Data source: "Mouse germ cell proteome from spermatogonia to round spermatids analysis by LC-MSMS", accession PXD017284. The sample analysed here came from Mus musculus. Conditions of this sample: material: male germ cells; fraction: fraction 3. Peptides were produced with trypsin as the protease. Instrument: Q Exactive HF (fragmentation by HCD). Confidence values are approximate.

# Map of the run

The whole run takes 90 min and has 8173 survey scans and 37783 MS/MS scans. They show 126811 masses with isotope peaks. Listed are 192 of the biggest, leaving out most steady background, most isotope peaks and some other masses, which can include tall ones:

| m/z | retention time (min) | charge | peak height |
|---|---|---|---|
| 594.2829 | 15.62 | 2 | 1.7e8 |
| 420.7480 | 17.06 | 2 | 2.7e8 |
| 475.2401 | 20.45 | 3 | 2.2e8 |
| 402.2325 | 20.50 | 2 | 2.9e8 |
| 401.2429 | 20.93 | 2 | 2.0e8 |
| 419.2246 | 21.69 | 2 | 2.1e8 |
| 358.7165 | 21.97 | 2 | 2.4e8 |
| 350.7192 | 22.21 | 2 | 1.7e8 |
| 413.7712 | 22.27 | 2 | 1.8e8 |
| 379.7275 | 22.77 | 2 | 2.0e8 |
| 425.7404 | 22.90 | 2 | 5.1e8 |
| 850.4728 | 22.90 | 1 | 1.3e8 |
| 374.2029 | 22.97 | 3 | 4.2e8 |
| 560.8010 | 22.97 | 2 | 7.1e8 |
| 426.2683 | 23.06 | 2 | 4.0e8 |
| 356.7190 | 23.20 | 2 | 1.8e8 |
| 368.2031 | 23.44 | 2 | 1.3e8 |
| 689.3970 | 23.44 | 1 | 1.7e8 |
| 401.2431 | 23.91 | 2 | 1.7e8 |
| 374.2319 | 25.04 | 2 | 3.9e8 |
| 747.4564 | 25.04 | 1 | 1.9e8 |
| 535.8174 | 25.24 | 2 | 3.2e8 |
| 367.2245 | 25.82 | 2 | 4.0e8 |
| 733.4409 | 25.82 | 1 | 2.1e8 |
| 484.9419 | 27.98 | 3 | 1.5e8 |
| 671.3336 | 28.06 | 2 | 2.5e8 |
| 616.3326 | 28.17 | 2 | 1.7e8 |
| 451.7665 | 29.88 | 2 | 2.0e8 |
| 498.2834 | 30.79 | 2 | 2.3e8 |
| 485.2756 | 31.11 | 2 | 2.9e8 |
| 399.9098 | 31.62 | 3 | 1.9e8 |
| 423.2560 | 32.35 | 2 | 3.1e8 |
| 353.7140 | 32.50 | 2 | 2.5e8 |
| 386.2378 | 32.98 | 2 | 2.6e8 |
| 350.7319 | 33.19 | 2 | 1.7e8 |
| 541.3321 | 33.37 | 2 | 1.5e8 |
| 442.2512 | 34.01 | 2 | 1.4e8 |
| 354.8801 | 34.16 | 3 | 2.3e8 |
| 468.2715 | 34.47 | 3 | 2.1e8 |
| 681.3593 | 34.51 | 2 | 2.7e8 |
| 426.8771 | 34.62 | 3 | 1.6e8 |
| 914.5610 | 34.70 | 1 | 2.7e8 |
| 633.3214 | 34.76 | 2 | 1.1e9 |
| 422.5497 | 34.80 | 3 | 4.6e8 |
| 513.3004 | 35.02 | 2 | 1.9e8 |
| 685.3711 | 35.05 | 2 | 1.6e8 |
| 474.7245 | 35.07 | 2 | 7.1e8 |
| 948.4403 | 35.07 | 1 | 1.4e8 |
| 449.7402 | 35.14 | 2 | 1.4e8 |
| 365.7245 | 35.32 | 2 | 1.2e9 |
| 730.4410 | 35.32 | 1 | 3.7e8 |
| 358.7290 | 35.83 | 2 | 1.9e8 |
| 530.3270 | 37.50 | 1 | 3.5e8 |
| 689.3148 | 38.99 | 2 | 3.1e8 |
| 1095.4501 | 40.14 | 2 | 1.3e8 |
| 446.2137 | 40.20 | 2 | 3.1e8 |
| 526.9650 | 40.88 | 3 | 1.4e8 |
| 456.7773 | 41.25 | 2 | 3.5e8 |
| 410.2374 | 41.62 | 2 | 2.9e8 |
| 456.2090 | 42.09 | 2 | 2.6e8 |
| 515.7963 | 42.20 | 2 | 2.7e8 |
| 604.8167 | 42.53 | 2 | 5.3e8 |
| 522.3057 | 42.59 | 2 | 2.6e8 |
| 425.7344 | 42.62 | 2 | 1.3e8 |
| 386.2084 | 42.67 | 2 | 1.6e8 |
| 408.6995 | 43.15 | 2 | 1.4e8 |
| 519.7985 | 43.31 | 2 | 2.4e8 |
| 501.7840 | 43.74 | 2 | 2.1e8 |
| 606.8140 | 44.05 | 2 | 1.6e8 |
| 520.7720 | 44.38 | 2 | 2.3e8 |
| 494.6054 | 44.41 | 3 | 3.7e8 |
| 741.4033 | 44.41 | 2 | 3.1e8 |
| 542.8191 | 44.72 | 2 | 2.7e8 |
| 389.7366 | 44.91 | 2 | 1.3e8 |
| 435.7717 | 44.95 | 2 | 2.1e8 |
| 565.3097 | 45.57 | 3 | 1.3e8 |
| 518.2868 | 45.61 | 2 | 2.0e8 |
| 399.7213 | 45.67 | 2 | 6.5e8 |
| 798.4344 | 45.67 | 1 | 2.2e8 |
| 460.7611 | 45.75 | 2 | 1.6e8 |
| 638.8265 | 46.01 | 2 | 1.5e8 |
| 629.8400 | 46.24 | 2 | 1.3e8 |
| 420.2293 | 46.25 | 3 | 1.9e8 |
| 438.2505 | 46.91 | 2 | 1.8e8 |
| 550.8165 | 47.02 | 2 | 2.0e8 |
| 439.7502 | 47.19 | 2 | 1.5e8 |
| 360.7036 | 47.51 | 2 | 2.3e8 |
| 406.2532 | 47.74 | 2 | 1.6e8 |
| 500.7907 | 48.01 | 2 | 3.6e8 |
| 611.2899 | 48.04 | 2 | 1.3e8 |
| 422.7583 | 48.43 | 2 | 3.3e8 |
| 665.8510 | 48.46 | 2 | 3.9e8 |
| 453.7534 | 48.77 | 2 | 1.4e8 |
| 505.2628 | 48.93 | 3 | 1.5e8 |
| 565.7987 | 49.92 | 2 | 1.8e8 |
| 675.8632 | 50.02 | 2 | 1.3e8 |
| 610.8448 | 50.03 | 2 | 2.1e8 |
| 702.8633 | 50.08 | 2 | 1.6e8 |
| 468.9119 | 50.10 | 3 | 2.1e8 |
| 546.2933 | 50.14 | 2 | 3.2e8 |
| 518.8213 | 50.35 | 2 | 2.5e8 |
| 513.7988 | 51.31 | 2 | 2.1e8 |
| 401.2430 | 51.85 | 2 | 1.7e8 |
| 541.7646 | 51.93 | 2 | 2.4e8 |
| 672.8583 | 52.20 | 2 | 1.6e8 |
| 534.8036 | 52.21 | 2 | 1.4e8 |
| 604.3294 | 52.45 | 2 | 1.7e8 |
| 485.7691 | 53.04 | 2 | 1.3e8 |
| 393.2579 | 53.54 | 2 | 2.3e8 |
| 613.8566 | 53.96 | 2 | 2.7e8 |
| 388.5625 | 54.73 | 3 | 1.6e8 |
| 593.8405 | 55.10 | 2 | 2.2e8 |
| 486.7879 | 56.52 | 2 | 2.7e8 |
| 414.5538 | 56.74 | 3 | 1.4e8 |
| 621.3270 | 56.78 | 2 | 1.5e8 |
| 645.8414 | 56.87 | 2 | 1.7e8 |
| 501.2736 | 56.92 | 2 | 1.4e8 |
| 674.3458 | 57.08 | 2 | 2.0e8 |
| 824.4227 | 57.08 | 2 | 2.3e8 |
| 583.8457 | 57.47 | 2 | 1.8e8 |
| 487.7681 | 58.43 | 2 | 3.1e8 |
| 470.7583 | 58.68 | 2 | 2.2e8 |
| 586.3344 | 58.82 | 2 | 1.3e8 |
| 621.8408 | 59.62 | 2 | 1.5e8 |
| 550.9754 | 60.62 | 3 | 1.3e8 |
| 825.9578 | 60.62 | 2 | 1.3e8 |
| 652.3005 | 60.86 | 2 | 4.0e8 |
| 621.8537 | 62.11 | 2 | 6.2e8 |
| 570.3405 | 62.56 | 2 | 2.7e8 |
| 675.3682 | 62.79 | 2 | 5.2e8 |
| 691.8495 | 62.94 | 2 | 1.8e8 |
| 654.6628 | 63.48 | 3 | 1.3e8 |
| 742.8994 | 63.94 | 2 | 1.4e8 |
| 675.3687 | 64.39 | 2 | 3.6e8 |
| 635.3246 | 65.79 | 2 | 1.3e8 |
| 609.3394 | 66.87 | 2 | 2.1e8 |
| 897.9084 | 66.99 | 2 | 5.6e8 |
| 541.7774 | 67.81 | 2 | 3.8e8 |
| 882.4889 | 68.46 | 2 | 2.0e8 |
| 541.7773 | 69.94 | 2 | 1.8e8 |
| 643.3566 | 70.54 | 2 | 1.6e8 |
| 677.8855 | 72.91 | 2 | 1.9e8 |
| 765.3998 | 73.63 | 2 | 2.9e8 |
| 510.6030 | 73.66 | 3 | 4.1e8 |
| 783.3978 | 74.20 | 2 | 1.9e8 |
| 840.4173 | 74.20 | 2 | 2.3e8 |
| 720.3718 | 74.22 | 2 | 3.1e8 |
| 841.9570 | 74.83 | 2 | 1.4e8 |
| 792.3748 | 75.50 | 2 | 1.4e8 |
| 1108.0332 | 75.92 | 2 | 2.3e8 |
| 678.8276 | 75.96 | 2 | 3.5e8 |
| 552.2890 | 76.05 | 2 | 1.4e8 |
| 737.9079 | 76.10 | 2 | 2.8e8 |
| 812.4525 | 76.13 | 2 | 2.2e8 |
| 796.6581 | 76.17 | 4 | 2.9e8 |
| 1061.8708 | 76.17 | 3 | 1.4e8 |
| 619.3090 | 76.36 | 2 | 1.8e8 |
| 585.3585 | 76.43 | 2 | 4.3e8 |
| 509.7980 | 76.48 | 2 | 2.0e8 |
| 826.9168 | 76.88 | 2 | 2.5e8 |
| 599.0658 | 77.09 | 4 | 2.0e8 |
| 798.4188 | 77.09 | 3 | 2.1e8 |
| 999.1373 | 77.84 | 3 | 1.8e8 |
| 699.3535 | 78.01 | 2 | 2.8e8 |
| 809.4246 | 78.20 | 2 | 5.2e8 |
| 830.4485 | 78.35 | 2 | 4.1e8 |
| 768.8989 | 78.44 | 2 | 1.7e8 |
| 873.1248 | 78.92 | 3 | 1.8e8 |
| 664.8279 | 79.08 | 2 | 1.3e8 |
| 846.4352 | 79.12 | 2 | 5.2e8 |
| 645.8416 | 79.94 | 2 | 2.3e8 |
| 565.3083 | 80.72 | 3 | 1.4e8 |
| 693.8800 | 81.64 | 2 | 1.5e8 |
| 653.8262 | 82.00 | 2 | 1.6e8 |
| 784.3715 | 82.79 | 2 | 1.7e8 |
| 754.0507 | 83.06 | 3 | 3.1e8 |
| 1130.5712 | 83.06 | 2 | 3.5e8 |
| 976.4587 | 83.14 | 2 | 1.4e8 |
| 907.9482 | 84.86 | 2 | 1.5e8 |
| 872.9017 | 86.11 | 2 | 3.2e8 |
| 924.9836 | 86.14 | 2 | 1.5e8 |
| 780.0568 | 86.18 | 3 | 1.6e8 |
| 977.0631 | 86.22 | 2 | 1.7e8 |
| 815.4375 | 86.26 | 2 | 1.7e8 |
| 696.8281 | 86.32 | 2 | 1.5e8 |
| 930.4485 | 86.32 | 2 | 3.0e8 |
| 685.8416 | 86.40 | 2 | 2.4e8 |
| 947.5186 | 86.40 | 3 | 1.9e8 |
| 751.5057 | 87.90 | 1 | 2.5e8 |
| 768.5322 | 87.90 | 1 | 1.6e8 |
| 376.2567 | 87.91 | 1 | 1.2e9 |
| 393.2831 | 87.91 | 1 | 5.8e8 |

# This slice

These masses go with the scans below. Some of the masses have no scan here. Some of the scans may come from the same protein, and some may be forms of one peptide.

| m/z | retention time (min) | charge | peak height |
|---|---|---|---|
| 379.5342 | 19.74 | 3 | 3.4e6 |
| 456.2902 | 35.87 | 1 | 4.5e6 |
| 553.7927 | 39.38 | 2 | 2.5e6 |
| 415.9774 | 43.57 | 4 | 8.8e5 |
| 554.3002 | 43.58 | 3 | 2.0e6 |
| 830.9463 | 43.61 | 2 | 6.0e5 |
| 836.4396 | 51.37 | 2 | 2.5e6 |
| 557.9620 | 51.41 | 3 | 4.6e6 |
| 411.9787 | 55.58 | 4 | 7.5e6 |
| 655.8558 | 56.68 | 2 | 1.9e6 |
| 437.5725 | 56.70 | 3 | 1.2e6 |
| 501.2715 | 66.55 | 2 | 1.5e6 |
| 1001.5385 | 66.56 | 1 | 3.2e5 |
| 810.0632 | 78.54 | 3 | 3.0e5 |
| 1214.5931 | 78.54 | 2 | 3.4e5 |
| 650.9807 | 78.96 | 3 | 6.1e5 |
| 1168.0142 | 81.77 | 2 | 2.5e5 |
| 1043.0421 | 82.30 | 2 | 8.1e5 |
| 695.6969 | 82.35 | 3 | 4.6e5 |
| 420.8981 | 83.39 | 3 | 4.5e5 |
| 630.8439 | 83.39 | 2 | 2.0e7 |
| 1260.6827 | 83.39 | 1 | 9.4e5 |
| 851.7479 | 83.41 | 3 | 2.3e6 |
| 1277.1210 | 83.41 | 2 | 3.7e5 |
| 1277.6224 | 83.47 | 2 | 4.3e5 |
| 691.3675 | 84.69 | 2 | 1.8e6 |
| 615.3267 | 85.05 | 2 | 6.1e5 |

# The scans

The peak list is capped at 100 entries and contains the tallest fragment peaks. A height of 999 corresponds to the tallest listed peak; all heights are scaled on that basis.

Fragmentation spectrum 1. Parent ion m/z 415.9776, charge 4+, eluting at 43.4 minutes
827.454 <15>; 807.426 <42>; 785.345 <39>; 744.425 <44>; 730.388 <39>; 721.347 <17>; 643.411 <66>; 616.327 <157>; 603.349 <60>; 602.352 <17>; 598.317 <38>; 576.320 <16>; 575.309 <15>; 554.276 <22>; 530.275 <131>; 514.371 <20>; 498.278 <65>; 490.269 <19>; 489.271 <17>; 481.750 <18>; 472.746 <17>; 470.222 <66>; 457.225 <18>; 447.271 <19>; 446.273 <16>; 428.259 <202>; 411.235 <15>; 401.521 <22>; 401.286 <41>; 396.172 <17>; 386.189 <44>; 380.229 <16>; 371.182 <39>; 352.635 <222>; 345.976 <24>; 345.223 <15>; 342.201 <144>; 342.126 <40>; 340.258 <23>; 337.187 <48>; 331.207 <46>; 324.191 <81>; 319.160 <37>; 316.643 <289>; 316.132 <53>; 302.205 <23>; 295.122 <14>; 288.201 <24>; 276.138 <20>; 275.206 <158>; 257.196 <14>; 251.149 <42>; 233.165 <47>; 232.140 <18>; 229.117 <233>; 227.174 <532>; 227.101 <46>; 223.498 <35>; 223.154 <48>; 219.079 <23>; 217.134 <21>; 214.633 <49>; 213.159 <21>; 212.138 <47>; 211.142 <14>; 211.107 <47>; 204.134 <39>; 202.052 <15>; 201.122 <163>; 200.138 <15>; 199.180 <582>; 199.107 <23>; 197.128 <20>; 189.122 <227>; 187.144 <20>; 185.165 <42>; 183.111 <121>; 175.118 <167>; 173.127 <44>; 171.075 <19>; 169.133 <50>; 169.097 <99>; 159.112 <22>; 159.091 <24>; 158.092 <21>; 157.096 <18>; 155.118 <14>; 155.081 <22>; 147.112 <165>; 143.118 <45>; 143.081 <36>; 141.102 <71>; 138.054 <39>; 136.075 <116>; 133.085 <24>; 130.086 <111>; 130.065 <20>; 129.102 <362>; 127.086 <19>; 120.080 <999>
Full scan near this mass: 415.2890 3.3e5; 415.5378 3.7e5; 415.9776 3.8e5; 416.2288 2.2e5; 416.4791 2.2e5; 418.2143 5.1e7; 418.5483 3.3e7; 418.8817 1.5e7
Candidates, best first: {"EVLLFPAM(ox)KPEDKK": "secure"}
From: Lysine--tRNA ligase (Kars1, Q99MN1)
Fragment annotation:
* 120.08 = Imm-F
* 129.10 = y1-H2O
* 130.09 = y1-NH3
* 147.11 = y1
* 201.12 = a2
* 211.11 = b2-H2O
* 229.12 = b2
* 257.20 = y2-H2O
* 275.21 = y2
* 316.13 = internal PAM(ox)
* 324.19 = b3-H2O
* 342.13 = internal PED
* 342.20 = b3
* 470.22 = internal KPED
* 472.75 = y8-H2O++
* 481.75 = y8++
* 498.28 = y9-CH4SO++
* 530.28 = y9++
* 598.32 = y5-H2O
* 602.35 = b5
* 616.33 = y5
* 744.43 = y6
* 827.45 = y7-CH4SO

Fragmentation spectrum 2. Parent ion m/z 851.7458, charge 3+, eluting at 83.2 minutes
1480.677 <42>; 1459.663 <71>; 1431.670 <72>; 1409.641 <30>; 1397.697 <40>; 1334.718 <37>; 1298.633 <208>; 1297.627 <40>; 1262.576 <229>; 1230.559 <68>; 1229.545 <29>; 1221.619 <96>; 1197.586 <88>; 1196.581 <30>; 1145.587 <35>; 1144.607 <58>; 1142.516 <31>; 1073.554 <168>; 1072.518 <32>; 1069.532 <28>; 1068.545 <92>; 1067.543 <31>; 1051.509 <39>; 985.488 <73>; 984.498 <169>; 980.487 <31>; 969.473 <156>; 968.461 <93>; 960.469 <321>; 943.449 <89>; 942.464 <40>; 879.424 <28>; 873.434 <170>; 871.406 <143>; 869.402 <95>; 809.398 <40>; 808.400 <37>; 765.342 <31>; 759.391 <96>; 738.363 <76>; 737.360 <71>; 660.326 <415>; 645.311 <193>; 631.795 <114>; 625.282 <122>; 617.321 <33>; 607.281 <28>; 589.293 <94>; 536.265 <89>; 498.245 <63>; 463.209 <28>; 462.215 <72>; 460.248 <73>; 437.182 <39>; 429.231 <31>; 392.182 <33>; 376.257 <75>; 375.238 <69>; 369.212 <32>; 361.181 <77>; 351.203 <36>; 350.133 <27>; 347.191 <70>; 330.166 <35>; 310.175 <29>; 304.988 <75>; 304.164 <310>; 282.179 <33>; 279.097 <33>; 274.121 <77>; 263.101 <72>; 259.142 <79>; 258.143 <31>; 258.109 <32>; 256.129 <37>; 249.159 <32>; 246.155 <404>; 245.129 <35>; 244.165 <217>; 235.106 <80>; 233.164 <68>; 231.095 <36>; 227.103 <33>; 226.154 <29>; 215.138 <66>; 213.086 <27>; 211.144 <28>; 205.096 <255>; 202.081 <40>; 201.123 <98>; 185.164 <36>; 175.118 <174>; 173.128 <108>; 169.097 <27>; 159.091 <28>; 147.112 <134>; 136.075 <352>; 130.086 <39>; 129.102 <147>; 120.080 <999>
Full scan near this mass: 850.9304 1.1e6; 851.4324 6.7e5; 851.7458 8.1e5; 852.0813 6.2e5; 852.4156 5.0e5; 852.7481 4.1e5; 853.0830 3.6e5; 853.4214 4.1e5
Candidates, best first: {"AAFAHFPELYDFALSNVAEVDAR": "secure"}
From: RNA helicase aquarius (Aqr, Q8CFQ3)
Fragment annotation:
* 120.08 = Imm-F
* 136.08 = Imm-Y
* 173.13 = internal LS-CO
* 175.12 = y1
* 201.12 = internal LS
* 202.08 = internal SN
* 227.10 = internal PE
* 235.11 = internal DF-CO
* 245.13 = internal FP
* 246.16 = y2
* 263.10 = internal DF
* 279.10 = internal YD
* 361.18 = b4
* 392.18 = internal LYD
* 460.25 = y4
* 498.25 = b5
* 589.29 = y5
* 631.80 = b11++
* 645.31 = b6
* 660.33 = y6
* 759.39 = y7
* 765.34 = internal PELYDF
* 871.41 = b8
* 873.43 = y8
* 942.46 = y9-H2O
* 943.45 = y9-NH3
* 960.47 = y9
* 984.50 = b9
* 1073.55 = y10
* 1144.61 = y11
* 1197.59 = y21-NH3++
* 1262.58 = b11
* 1409.64 = b12
* 1480.68 = b13
Probable co-eluting peptide: FGVVTEVVMIYDAEK (2+, m/z 850.43): y1 147.11, b2 205.10, b3 304.16, y3 347.19, y4 462.22, y5 625.28, y6 738.36, y7 869.40, y9 1067.54, y10 1196.58, y11 1297.63

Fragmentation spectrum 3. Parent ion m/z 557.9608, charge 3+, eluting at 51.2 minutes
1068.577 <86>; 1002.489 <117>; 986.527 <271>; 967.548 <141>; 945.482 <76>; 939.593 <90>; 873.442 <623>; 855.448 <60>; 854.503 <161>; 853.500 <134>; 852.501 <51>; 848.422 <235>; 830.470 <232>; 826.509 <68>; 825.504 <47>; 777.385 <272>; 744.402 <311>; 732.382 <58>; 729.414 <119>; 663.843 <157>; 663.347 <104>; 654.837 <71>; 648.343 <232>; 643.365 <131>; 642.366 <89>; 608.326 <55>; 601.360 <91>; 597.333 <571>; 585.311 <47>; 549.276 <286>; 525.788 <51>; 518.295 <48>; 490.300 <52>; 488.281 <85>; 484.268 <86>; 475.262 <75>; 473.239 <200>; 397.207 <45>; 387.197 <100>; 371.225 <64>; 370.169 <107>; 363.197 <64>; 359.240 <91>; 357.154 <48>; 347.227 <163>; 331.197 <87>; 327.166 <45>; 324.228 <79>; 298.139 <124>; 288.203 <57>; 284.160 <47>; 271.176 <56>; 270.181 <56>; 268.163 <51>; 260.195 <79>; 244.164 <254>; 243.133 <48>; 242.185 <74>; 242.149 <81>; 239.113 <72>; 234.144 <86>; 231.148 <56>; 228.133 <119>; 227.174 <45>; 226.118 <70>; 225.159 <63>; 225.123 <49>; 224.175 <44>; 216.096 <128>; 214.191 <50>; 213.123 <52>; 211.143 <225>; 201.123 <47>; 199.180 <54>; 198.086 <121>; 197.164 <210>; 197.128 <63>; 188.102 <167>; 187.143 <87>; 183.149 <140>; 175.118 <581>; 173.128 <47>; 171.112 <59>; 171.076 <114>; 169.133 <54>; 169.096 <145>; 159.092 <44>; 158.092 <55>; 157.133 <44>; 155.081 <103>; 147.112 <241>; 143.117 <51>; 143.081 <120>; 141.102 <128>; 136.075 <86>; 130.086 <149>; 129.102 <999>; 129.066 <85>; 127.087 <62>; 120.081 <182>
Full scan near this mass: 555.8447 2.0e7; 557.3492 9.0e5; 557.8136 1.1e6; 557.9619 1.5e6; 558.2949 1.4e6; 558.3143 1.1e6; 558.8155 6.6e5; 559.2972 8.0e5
Candidates, best first: {"NTIQFTHTQIEAIR": "secure"}
From: RNA helicase aquarius (Aqr, Q8CFQ3)
Fragment annotation:
* 120.08 = Imm-F
* 158.09 = y1-NH3
* 175.12 = y1
* 188.10 = a2
* 198.09 = b2-H2O
* 216.10 = b2
* 271.18 = y2-NH3
* 288.20 = y2
* 359.24 = y3
* 475.26 = y8-H2O++
* 484.27 = y8++
* 488.28 = y4
* 525.79 = y9-H2O++
* 601.36 = y5
* 608.33 = y10++
* 663.35 = y11-H2O++
* 663.84 = y11-NH3++
* 830.47 = y7
* 1068.58 = y9
Probable co-eluting peptide: KIEFPLPDR (2+, m/z 557.81): b2 242.19, b3 371.23, y3 387.20, b4 518.30, y5 597.33, y6 744.40, y7 873.44, y8 986.53

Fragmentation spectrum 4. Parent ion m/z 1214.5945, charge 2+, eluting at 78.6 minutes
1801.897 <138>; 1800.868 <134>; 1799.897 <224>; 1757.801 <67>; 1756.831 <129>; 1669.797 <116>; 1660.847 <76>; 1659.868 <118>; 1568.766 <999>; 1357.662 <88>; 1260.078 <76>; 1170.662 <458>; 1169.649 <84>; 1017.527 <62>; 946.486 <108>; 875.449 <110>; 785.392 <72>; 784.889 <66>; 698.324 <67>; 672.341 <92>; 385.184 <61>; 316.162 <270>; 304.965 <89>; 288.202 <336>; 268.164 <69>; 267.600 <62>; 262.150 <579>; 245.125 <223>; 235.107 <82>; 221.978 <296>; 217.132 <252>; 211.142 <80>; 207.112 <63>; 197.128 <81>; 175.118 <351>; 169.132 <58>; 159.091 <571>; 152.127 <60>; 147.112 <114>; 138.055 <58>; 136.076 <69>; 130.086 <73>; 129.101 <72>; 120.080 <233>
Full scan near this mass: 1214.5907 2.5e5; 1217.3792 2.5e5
Candidates, best first: {"GLWPFASTPGGGGPEAAGSEQSLVR": "probable"}
From: Tumor suppressor candidate 2 (Tusc2, Q9WVF8)
Fragment annotation:
* 120.08 = Imm-F
* 159.09 = Imm-W
* 175.12 = y1
* 316.16 = internal PFA
* 672.34 = b6
* 784.89 = y17++
* 785.39 = y17++ 13C
* 875.45 = y8
* 946.49 = y9
* 1017.53 = y10
* 1357.66 = y14
* 1568.77 = y17
* 1669.80 = y18
* 1756.83 = y19

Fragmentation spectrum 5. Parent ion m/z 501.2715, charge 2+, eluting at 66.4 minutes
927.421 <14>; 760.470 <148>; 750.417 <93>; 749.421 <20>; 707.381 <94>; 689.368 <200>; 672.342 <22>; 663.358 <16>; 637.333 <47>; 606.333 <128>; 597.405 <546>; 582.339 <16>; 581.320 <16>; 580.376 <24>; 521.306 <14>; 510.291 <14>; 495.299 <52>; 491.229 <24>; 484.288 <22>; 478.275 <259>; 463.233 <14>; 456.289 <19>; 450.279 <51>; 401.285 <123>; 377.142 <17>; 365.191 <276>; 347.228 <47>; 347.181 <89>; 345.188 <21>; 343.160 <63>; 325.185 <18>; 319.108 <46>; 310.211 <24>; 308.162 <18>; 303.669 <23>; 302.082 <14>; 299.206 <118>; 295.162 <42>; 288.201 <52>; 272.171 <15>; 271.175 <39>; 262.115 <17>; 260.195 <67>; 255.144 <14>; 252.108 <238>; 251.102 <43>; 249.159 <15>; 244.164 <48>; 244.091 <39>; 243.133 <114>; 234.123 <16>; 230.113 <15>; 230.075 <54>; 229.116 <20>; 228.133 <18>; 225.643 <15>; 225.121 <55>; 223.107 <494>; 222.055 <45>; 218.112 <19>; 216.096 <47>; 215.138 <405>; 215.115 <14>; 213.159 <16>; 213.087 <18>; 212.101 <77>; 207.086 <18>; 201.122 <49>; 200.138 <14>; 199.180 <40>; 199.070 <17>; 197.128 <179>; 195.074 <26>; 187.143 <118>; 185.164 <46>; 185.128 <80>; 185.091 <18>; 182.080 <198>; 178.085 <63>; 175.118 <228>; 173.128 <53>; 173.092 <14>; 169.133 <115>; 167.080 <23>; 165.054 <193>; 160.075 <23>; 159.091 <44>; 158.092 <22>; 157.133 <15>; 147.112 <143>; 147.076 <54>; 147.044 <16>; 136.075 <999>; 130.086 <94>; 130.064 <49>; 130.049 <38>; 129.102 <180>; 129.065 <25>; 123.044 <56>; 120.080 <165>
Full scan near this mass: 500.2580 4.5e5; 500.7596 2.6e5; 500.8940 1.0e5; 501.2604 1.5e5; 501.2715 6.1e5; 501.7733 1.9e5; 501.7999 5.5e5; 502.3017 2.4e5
Candidates, best first: {"HNLLQTLY": "secure"}
From: Ran GTPase-activating protein 1 (Rangap1, P46061)
Fragment annotation:
* 136.08 = Imm-Y
* 182.08 = y1
* 252.11 = b2
* 295.16 = y2
* 303.67 = b5++
* 345.19 = b6-H2O++
* 347.18 = b3-H2O
* 365.19 = b3
* 450.28 = a4
* 478.28 = b4
* 606.33 = b5
* 689.37 = b6-H2O
* 707.38 = b6

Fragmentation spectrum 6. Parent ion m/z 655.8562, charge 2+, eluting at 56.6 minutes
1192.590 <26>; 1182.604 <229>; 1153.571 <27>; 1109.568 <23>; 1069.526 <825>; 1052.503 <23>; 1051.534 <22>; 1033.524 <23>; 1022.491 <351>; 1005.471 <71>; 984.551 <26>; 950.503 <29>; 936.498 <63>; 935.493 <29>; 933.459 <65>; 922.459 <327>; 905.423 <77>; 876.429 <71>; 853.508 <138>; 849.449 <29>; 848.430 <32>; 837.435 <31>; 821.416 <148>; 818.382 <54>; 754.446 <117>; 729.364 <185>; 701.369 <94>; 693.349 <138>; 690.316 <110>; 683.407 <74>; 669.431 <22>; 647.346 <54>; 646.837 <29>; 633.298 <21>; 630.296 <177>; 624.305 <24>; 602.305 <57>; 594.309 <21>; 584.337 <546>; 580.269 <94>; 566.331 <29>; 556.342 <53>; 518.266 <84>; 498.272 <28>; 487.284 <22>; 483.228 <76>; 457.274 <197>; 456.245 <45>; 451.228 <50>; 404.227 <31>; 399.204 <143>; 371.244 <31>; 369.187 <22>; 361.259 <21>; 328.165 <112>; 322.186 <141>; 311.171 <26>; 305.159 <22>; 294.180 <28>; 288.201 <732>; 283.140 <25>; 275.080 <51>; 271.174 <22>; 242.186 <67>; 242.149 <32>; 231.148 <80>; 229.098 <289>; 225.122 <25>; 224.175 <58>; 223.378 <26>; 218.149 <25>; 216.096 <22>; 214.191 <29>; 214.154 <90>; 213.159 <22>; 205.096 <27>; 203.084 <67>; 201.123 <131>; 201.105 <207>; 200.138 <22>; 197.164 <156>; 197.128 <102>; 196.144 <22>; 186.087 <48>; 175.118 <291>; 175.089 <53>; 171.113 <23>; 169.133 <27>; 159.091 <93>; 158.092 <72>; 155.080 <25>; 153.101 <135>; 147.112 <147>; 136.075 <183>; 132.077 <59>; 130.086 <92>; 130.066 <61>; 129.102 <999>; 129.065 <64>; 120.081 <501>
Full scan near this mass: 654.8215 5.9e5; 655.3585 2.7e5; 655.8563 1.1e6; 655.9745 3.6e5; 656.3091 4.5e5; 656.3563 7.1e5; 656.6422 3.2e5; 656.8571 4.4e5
Candidates, best first: {"KIFTQLEEFR": "secure"}
From: RNA helicase aquarius (Aqr, Q8CFQ3)
Fragment annotation:
* 120.08 = Imm-F
* 158.09 = y1-NH3
* 175.12 = y1
* 214.19 = a2
* 224.18 = b2-H2O
* 242.19 = b2
* 305.16 = y2-NH3
* 322.19 = y2
* 361.26 = a3
* 371.24 = b3-H2O
* 451.23 = y3
* 580.27 = y4
* 647.35 = parent-NH3++
* 693.35 = y5
* 821.42 = y6
* 922.46 = y7
* 1052.50 = y8-NH3
* 1069.53 = y8
* 1182.60 = y9

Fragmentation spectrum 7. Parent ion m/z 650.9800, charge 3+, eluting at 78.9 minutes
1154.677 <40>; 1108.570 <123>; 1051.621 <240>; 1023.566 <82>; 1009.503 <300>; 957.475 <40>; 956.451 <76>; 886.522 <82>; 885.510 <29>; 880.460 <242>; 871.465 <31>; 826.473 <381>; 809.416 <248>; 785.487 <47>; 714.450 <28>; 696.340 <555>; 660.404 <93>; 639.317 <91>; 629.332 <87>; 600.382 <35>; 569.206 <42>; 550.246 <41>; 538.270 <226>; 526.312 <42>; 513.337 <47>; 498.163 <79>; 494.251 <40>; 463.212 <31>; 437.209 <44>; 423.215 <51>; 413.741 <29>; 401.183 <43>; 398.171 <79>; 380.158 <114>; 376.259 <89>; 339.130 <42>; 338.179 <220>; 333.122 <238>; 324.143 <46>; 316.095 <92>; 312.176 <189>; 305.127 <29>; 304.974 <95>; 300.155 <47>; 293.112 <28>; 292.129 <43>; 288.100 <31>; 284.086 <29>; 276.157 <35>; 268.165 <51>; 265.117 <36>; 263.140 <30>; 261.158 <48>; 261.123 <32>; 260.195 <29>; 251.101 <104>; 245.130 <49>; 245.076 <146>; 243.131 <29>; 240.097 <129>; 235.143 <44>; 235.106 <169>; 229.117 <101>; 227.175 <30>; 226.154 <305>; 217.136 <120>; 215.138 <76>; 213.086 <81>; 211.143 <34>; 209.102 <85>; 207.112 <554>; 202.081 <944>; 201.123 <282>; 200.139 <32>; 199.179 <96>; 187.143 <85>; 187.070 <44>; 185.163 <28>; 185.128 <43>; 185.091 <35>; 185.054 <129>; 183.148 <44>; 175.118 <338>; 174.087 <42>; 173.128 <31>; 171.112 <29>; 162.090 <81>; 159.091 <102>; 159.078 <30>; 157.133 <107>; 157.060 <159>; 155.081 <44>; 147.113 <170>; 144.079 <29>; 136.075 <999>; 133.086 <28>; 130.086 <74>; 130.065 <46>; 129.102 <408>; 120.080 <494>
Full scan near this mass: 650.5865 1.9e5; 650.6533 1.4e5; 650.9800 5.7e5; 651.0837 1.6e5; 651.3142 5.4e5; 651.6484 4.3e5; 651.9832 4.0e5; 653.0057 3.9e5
Candidates, best first: {"SNMIFSYVEAIGTPEHR": "secure"}
From: Thioredoxin domain-containing protein 16 (Txndc16, Q7TN22)
Fragment annotation:
* 120.08 = Imm-F
* 136.08 = Imm-Y
* 157.13 = internal AI-CO
* 159.08 = internal GT
* 171.11 = internal IG
* 174.09 = a2
* 175.12 = y1
* 185.05 = b2-NH3
* 185.13 = internal AI
* 201.12 = internal VE-CO
* 202.08 = b2
* 207.11 = internal FS-CO
* 217.14 = internal MI-CO
* 229.12 = internal VE
* 235.11 = internal FS
* 235.14 = internal YV-CO
* 245.13 = internal MI
* 251.10 = internal SY
* 261.12 = y4-NH3++
* 261.16 = internal IF
* 263.14 = internal YV
* 300.16 = internal VEA
* 305.13 = a3
* 312.18 = y2
* 316.10 = b3-NH3
* 333.12 = b3
* 380.16 = internal FSY-H2O
* 398.17 = internal FSY
* 538.27 = y4
* 639.32 = y5
* 696.34 = y6
* 809.42 = y7
* 880.46 = y8
* 1009.50 = y9
* 1108.57 = y10

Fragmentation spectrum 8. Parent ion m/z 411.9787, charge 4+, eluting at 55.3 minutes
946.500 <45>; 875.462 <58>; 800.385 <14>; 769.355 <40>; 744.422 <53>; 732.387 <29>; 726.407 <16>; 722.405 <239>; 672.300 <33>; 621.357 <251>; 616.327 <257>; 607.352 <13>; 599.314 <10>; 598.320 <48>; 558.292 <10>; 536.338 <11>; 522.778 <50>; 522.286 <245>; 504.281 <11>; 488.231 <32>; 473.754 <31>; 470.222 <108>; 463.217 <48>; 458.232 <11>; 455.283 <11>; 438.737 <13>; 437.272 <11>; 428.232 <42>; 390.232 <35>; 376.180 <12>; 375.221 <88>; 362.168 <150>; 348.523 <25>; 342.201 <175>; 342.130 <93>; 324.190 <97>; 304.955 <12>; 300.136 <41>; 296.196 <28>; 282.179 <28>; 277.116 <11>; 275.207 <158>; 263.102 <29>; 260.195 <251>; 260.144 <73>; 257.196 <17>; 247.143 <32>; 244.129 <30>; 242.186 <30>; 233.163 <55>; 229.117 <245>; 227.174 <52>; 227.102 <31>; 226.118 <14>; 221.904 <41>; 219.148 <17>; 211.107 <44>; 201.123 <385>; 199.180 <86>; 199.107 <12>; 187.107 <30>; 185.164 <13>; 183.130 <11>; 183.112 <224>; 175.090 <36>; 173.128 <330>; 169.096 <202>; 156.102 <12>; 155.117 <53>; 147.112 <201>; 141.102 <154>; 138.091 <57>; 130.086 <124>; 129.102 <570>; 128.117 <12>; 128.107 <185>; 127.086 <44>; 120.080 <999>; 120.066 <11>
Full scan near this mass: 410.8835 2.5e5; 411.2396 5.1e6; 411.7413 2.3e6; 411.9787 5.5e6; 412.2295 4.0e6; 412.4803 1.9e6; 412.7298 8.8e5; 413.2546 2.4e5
Compared with scan 1, the neutral mass is about 16.00 Da lighter. Shared peaks include that scan's b2, b3, y1, y2, y5 and y6. Moved by the same mass, divided by the ion's charge: scan 1's y8++ to 473.75.
Candidates, best first: {"EVLLFPAMKPEDKK": "secure"}
From: Lysine--tRNA ligase (Kars1, Q99MN1)
Fragment annotation:
* 120.08 = Imm-F
* 129.10 = y1-H2O
* 130.09 = y1-NH3
* 141.10 = internal PA-CO
* 147.11 = y1
* 169.10 = internal PA
* 187.11 = y3-NH3++
* 199.11 = internal PE-CO
* 199.18 = internal LL-CO
* 201.12 = a2
* 211.11 = b2-H2O
* 227.10 = internal PE
* 227.17 = internal LL
* 229.12 = b2
* 244.13 = internal DK
* 257.20 = y2-H2O
* 260.14 = y4++
* 275.21 = y2
* 300.14 = internal PAM
* 324.19 = b3-H2O
* 342.13 = internal PED
* 342.20 = b3
* 348.52 = y9+++
* 390.23 = y3
* 428.23 = internal PAMK
* 437.27 = b4-H2O
* 455.28 = b4
* 470.22 = internal KPED
* 473.75 = y8++
* 598.32 = y5-H2O
* 616.33 = y5
* 726.41 = y6-H2O
* 744.42 = y6
* 875.46 = y7
* 946.50 = y8

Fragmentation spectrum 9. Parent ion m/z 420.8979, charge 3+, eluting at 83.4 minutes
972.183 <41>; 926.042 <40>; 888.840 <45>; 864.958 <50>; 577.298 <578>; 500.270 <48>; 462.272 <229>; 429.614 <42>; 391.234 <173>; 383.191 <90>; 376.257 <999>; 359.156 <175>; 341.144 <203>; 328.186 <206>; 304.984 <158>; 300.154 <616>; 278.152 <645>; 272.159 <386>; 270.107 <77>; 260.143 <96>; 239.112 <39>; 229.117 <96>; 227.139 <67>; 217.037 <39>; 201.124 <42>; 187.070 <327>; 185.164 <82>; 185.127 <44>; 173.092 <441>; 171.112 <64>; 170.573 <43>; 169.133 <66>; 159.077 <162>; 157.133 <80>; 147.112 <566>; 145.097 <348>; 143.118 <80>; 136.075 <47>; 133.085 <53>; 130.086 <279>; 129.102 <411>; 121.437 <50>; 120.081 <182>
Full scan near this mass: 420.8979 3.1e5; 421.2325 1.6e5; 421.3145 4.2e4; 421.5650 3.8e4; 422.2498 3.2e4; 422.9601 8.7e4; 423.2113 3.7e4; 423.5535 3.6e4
Candidates, best first: {"TAVLDAIDALMK": "secure"}
From: Ran GTPase-activating protein 1 (Rangap1, P46061)
Fragment annotation:
* 129.10 = y1-H2O
* 130.09 = y1-NH3
* 143.12 = internal AV-CO
* 145.10 = a2
* 147.11 = y1
* 157.13 = internal AI-CO
* 159.08 = internal DA-CO
* 171.11 = internal AV
* 173.09 = b2
* 185.13 = internal AI
* 187.07 = internal DA
* 201.12 = internal LD-CO
* 229.12 = internal LD
* 260.14 = y2-H2O
* 272.16 = b3
* 278.15 = y2
* 300.15 = internal LDA
* 328.19 = internal VLD
* 391.23 = y3
* 462.27 = y4
* 500.27 = b5
* 577.30 = y5

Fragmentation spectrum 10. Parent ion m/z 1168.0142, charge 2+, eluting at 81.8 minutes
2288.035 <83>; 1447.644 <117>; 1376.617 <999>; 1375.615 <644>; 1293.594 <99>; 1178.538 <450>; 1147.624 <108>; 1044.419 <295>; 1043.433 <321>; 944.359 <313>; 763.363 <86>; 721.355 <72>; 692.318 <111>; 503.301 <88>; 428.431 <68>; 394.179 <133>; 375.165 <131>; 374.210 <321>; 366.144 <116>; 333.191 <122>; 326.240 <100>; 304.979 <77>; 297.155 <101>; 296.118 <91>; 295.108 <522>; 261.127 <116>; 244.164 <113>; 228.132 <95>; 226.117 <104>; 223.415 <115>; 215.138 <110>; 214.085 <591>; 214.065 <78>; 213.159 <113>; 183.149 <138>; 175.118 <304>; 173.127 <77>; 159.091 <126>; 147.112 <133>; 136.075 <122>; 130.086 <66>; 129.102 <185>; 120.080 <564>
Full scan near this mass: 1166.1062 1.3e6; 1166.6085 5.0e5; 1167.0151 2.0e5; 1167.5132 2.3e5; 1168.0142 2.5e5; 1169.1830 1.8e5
Candidates, best first: {"FM(ox)VQSMFAPPDTSDMEAVWK isolated at M+2": "probable"}
From: Vesicle-associated membrane protein-associated protein B (Vapb, Q9QY76)
Fragment annotation:
* 120.08 = Imm-F
* 129.10 = y1-H2O
* 130.09 = y1-NH3
* 147.11 = y1
* 159.09 = Imm-W
* 295.11 = b2
* 333.19 = y2
* 366.14 = internal SMF
* 394.18 = b3
* 503.30 = y4
* 1375.62 = y12
* 1376.62 = y12 13C

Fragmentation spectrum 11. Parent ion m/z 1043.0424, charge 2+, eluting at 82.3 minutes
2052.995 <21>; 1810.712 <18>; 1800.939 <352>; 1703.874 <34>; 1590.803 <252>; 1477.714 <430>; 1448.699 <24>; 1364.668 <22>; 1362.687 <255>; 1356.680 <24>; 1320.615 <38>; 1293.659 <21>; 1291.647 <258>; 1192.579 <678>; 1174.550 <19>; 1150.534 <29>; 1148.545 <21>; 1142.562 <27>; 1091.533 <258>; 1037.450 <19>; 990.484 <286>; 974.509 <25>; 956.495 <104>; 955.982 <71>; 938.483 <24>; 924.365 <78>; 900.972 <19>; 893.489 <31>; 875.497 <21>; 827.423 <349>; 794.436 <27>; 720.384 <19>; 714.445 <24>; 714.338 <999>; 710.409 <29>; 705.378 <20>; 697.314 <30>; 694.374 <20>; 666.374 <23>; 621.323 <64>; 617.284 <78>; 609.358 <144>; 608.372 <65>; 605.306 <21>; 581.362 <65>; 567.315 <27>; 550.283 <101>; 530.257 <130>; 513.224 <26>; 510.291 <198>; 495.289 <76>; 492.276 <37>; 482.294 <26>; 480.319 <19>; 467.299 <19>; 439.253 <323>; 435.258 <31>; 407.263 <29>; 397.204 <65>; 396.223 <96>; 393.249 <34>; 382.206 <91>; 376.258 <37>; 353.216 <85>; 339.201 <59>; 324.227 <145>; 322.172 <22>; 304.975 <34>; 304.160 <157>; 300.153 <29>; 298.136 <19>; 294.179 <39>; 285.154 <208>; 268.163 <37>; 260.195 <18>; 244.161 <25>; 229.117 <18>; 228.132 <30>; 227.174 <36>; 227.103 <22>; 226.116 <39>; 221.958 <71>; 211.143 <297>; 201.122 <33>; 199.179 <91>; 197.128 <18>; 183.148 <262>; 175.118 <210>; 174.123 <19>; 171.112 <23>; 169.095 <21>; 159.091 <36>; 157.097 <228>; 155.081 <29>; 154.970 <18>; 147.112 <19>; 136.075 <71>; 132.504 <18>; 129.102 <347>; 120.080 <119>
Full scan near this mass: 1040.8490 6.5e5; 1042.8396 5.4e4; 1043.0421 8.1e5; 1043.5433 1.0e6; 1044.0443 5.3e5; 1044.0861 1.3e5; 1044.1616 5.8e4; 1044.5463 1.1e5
Candidates, best first: {"GVQPLLDAVTTYLPSPEER": "secure"}
From: Ribosome-releasing factor 2, mitochondrial (Gfm2, Q8R2Q4)
Fragment annotation:
* 129.10 = a2
* 136.08 = Imm-Y
* 157.10 = b2
* 171.11 = internal AV
* 175.12 = y1
* 183.15 = internal PL-CO
* 199.18 = internal LL-CO
* 201.12 = internal VT
* 211.14 = internal PL
* 226.12 = internal QP
* 227.10 = internal PE
* 227.17 = internal LL
* 228.13 = internal VQ
* 229.12 = internal LD
* 285.15 = b3
* 300.15 = internal LDA
* 304.16 = y2
* 324.23 = internal PLL
* 339.20 = internal QPL
* 382.21 = b4
* 439.25 = internal PLLD
* 467.30 = a5
* 495.29 = b5
* 510.29 = internal PLLDA
* 513.22 = y4-NH3
* 530.26 = y4
* 608.37 = b6
* 609.36 = internal PLLDAV
* 617.28 = y5
* 697.31 = y6-NH3
* 714.34 = y6
* 794.44 = b8
* 827.42 = y7
* 875.50 = b9-H2O
* 900.97 = y16++
* 955.98 = y17-H2O++
* 990.48 = y8
* 1091.53 = y9
* 1192.58 = y10
* 1291.65 = y11
* 1362.69 = y12
* 1477.71 = y13
* 1590.80 = y14
* 1703.87 = y15
* 1800.94 = y16

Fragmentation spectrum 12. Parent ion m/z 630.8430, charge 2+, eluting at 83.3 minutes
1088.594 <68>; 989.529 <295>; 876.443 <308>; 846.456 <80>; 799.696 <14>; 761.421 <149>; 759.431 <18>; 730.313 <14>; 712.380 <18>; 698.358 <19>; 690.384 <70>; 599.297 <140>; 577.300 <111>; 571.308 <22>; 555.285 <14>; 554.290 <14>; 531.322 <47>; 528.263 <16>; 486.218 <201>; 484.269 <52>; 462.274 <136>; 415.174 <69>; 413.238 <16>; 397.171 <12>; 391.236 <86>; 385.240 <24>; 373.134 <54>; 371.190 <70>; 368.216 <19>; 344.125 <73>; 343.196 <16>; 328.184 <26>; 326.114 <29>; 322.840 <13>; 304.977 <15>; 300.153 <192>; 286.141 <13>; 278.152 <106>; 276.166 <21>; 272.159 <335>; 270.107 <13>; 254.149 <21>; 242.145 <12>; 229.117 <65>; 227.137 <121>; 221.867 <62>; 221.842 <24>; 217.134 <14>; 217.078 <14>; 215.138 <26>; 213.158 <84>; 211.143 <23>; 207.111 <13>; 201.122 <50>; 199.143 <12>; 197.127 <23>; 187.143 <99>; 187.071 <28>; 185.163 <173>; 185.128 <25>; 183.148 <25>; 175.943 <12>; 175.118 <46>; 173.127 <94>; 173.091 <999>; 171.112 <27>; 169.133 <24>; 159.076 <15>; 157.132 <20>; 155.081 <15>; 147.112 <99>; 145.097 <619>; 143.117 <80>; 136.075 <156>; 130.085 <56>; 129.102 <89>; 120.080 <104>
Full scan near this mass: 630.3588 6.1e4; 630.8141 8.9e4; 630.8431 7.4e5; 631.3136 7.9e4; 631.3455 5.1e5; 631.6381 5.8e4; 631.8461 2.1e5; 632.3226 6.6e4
Same neutral mass as scan 9, at another charge and at about the same time. Shared peaks include scan 9's b2, b3, y1, y2, y3, y4 and y5.
Candidates, best first: {"TAVLDAIDALMK": "secure"}
From: Ran GTPase-activating protein 1 (Rangap1, P46061)
Fragment annotation:
* 129.10 = y1-H2O
* 130.09 = y1-NH3
* 143.12 = internal AV-CO
* 145.10 = a2
* 147.11 = y1
* 155.08 = b2-H2O
* 157.13 = internal AI-CO
* 159.08 = internal DA-CO
* 171.11 = internal AV
* 173.09 = b2
* 185.13 = internal AI
* 185.16 = internal VL-CO
* 187.07 = internal DA
* 201.12 = internal LD-CO
* 213.16 = internal VL
* 229.12 = internal LD
* 254.15 = b3-H2O
* 272.16 = b3
* 278.15 = y2
* 300.15 = internal LDA
* 328.18 = internal VLD
* 371.19 = internal AIDA
* 385.24 = b4
* 391.24 = y3
* 413.24 = internal LDAI
* 462.27 = y4
* 571.31 = b6
* 577.30 = y5
* 690.38 = y6
* 761.42 = y7
* 876.44 = y8
* 989.53 = y9
* 1088.59 = y10

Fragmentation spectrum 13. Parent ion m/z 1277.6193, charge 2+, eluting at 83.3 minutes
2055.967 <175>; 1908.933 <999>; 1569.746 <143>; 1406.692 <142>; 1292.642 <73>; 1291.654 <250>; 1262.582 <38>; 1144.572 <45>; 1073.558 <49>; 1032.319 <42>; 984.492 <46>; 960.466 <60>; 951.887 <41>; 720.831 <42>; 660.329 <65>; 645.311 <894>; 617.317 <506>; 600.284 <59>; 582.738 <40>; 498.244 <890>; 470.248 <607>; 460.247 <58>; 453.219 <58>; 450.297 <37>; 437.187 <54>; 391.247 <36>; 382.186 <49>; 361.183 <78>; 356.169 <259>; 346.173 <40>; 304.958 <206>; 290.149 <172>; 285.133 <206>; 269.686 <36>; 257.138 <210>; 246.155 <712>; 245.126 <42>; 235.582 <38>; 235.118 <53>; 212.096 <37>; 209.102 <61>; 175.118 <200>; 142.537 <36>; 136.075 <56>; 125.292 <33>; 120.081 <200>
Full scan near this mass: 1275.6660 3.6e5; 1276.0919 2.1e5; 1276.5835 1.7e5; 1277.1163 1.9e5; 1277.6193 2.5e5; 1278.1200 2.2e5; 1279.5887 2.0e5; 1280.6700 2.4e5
Candidates, best first: {"AAFAHFPELYDFALSNVAEVDAR isolated at M+1": "secure"}
From: RNA helicase aquarius (Aqr, Q8CFQ3)
Fragment annotation:
* 120.08 = Imm-F
* 136.08 = Imm-Y
* 175.12 = y1
* 209.10 = internal AH
* 245.13 = internal FP
* 246.16 = y2
* 257.14 = internal HF-CO
* 285.13 = internal HF
* 290.15 = b3
* 356.17 = internal FAH
* 361.18 = b4
* 382.19 = internal HFP
* 460.25 = y4
* 470.25 = a5
* 498.24 = b5
* 617.32 = a6
* 645.31 = b6
* 660.33 = y6
* 960.47 = y9
* 984.49 = b9
* 1073.56 = y10
* 1262.58 = b11
* 1291.65 = y12
* 1406.69 = y13
* 1569.75 = y14
* 1908.93 = y17
* 2055.97 = y18

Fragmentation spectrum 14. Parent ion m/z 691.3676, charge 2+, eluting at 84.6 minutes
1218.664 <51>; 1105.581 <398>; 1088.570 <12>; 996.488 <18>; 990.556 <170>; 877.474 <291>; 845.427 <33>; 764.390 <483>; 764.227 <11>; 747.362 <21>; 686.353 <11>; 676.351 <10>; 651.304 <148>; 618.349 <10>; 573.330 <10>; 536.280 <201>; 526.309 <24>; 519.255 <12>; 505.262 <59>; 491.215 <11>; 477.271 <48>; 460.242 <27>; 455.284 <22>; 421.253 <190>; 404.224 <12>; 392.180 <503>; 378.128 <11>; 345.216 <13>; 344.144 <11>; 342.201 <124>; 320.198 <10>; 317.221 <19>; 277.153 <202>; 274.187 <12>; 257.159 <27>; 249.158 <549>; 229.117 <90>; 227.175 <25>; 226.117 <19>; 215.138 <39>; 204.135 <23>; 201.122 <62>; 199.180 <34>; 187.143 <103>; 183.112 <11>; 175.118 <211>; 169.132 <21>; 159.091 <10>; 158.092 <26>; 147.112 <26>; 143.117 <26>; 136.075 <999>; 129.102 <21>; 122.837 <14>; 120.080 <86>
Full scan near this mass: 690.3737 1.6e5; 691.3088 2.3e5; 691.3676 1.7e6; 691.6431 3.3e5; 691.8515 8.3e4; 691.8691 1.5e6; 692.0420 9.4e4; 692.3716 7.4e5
Candidates, best first: {"YLDLILN(deam)DFVR": "secure"}
From: Lysine--tRNA ligase (Kars1, Q99MN1)
Fragment annotation:
* 120.08 = Imm-F
* 136.08 = Imm-Y
* 158.09 = y1-NH3
* 175.12 = y1
* 199.18 = internal LI-CO
* 201.12 = internal LD-CO
* 227.18 = internal LI
* 229.12 = internal LD
* 249.16 = a2
* 257.16 = y2-NH3
* 274.19 = y2
* 277.15 = b2
* 342.20 = internal LDL
* 344.14 = internal LN(deam)D
* 378.13 = internal N(deam)DF
* 392.18 = b3
* 404.22 = y3-NH3
* 421.25 = y3
* 455.28 = internal LDLI
* 477.27 = a4
* 505.26 = b4
* 519.26 = y4-NH3
* 536.28 = y4
* 618.35 = b5
* 651.30 = y5
* 747.36 = y6-NH3
* 764.39 = y6
* 877.47 = y7
* 990.56 = y8
* 1105.58 = y9
* 1218.66 = y10

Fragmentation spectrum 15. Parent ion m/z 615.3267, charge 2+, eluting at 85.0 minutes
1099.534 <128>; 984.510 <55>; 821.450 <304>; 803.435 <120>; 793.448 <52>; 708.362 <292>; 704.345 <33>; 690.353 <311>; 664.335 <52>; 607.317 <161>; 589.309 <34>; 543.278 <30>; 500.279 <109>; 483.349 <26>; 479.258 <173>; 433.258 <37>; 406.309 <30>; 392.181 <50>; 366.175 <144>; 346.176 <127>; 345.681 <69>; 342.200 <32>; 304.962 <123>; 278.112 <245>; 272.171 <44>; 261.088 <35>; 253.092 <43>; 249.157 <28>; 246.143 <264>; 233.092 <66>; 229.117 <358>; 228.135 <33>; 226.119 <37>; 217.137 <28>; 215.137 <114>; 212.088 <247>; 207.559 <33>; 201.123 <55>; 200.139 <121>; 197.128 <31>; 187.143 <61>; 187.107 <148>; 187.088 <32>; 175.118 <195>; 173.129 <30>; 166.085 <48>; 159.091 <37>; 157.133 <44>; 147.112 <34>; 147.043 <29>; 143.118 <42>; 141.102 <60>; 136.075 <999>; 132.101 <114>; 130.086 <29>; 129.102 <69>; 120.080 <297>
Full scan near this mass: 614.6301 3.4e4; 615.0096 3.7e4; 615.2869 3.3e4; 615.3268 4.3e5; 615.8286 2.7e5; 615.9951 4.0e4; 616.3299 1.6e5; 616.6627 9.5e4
Candidates, best first: {"HN(deam)LLQTLYNI": "probable"}
From: Ran GTPase-activating protein 1 (Rangap1, P46061)
Fragment annotation:
* 132.10 = y1
* 136.08 = Imm-Y
* 187.14 = internal TL-CO
* 197.13 = internal TL-H2O
* 215.14 = internal TL
* 228.14 = y2-H2O
* 229.12 = y2-NH3
* 246.14 = y2
* 253.09 = b2
* 278.11 = internal YN
* 342.20 = internal N(deam)LL
* 345.68 = b6-H2O++
* 346.18 = b6-NH3++
* 366.18 = b3
* 392.18 = y3-NH3
* 479.26 = b4
* 589.31 = b5-H2O
* 607.32 = b5
* 690.35 = b6-H2O
* 708.36 = b6
* 793.45 = a7
* 803.44 = b7-H2O
* 821.45 = b7
* 984.51 = b8

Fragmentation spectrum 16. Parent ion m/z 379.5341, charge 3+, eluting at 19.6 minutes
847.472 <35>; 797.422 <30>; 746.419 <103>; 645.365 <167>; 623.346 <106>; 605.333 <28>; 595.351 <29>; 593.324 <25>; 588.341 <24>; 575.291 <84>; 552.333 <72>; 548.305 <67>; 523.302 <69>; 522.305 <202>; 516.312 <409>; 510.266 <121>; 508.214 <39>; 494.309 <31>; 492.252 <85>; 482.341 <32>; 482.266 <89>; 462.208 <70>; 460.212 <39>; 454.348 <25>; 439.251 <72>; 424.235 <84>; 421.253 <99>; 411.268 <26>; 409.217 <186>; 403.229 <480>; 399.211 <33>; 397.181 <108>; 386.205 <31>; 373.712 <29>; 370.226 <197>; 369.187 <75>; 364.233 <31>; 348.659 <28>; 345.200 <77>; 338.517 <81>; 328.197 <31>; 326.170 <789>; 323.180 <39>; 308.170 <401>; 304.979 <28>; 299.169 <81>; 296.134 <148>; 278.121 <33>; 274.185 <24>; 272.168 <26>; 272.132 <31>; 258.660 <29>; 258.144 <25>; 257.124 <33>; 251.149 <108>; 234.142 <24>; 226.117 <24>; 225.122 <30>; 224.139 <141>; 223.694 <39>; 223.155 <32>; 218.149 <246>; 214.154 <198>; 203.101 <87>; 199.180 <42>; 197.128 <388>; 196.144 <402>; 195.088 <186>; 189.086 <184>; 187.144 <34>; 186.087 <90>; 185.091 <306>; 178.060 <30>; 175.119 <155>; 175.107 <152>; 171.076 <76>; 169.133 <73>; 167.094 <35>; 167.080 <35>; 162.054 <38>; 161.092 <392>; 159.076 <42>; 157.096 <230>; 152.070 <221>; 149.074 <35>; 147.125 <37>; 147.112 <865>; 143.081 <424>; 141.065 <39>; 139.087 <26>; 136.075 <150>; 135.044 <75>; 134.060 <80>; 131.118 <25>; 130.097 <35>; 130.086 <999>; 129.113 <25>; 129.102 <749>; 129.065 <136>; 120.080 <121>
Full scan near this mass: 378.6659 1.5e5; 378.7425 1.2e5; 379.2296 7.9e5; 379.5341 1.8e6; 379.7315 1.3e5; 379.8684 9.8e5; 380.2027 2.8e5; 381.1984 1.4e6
Candidates, best first: unidentified

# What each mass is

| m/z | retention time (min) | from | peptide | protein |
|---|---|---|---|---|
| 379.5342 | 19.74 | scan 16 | unknown | - |
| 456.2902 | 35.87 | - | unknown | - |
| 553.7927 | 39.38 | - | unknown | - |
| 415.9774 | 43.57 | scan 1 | EVLLFPAM(ox)KPEDKK | Kars1 |
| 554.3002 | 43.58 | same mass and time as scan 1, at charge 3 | EVLLFPAM(ox)KPEDKK | Kars1 |
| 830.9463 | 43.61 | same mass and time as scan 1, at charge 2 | EVLLFPAM(ox)KPEDKK | Kars1 |
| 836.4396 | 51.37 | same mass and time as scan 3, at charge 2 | NTIQFTHTQIEAIR | Aqr |
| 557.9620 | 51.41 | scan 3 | NTIQFTHTQIEAIR | Aqr |
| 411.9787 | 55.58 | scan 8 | EVLLFPAMKPEDKK | Kars1 |
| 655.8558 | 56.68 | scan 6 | KIFTQLEEFR | Aqr |
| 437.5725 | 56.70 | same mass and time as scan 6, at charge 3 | KIFTQLEEFR | Aqr |
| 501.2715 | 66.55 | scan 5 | HNLLQTLY | Rangap1 |
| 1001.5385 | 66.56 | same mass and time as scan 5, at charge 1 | HNLLQTLY | Rangap1 |
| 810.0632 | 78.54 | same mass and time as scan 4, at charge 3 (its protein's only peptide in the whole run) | GLWPFASTPGGGGPEAAGSEQSLVR | Tusc2 (rests on one peptide) |
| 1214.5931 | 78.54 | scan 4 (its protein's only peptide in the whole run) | GLWPFASTPGGGGPEAAGSEQSLVR | Tusc2 (rests on one peptide) |
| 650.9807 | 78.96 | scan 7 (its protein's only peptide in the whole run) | SNMIFSYVEAIGTPEHR | Txndc16 (rests on one peptide) |
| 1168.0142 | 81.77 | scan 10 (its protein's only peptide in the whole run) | FM(ox)VQSMFAPPDTSDMEAVWK isolated at M+2 | Vapb (rests on one peptide) |
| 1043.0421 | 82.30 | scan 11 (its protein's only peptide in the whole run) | GVQPLLDAVTTYLPSPEER | Gfm2 (rests on one peptide) |
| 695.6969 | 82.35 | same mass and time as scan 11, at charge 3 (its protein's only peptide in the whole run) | GVQPLLDAVTTYLPSPEER | Gfm2 (rests on one peptide) |
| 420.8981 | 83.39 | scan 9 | TAVLDAIDALMK | Rangap1 |
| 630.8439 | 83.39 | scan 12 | TAVLDAIDALMK | Rangap1 |
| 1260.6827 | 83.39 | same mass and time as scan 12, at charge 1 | TAVLDAIDALMK | Rangap1 |
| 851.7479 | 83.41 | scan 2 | AAFAHFPELYDFALSNVAEVDAR | Aqr |
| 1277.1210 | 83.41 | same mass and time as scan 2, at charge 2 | AAFAHFPELYDFALSNVAEVDAR | Aqr |
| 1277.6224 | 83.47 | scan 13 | AAFAHFPELYDFALSNVAEVDAR isolated at M+1 | Aqr |
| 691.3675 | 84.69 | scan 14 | YLDLILN(deam)DFVR | Kars1 |
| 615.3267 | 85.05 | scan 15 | HN(deam)LLQTLYNI | Rangap1 |

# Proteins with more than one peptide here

- Scans 1, 8 and 14: 2 peptides of Lysine--tRNA ligase (Kars1, Q99MN1). These scans cover residues 229-239 and 564-577 of its 595 residues.
- Scans 2, 3, 6 and 13: 3 peptides of RNA helicase aquarius (Aqr, Q8CFQ3). These scans cover residues 340-362, 798-811 and 1007-1016 of its 1481 residues.
- Scans 5, 9, 12 and 15: 3 peptides of Ran GTPase-activating protein 1 (Rangap1, P46061). These scans cover residues 490-501 and 580-589 of its 589 residues.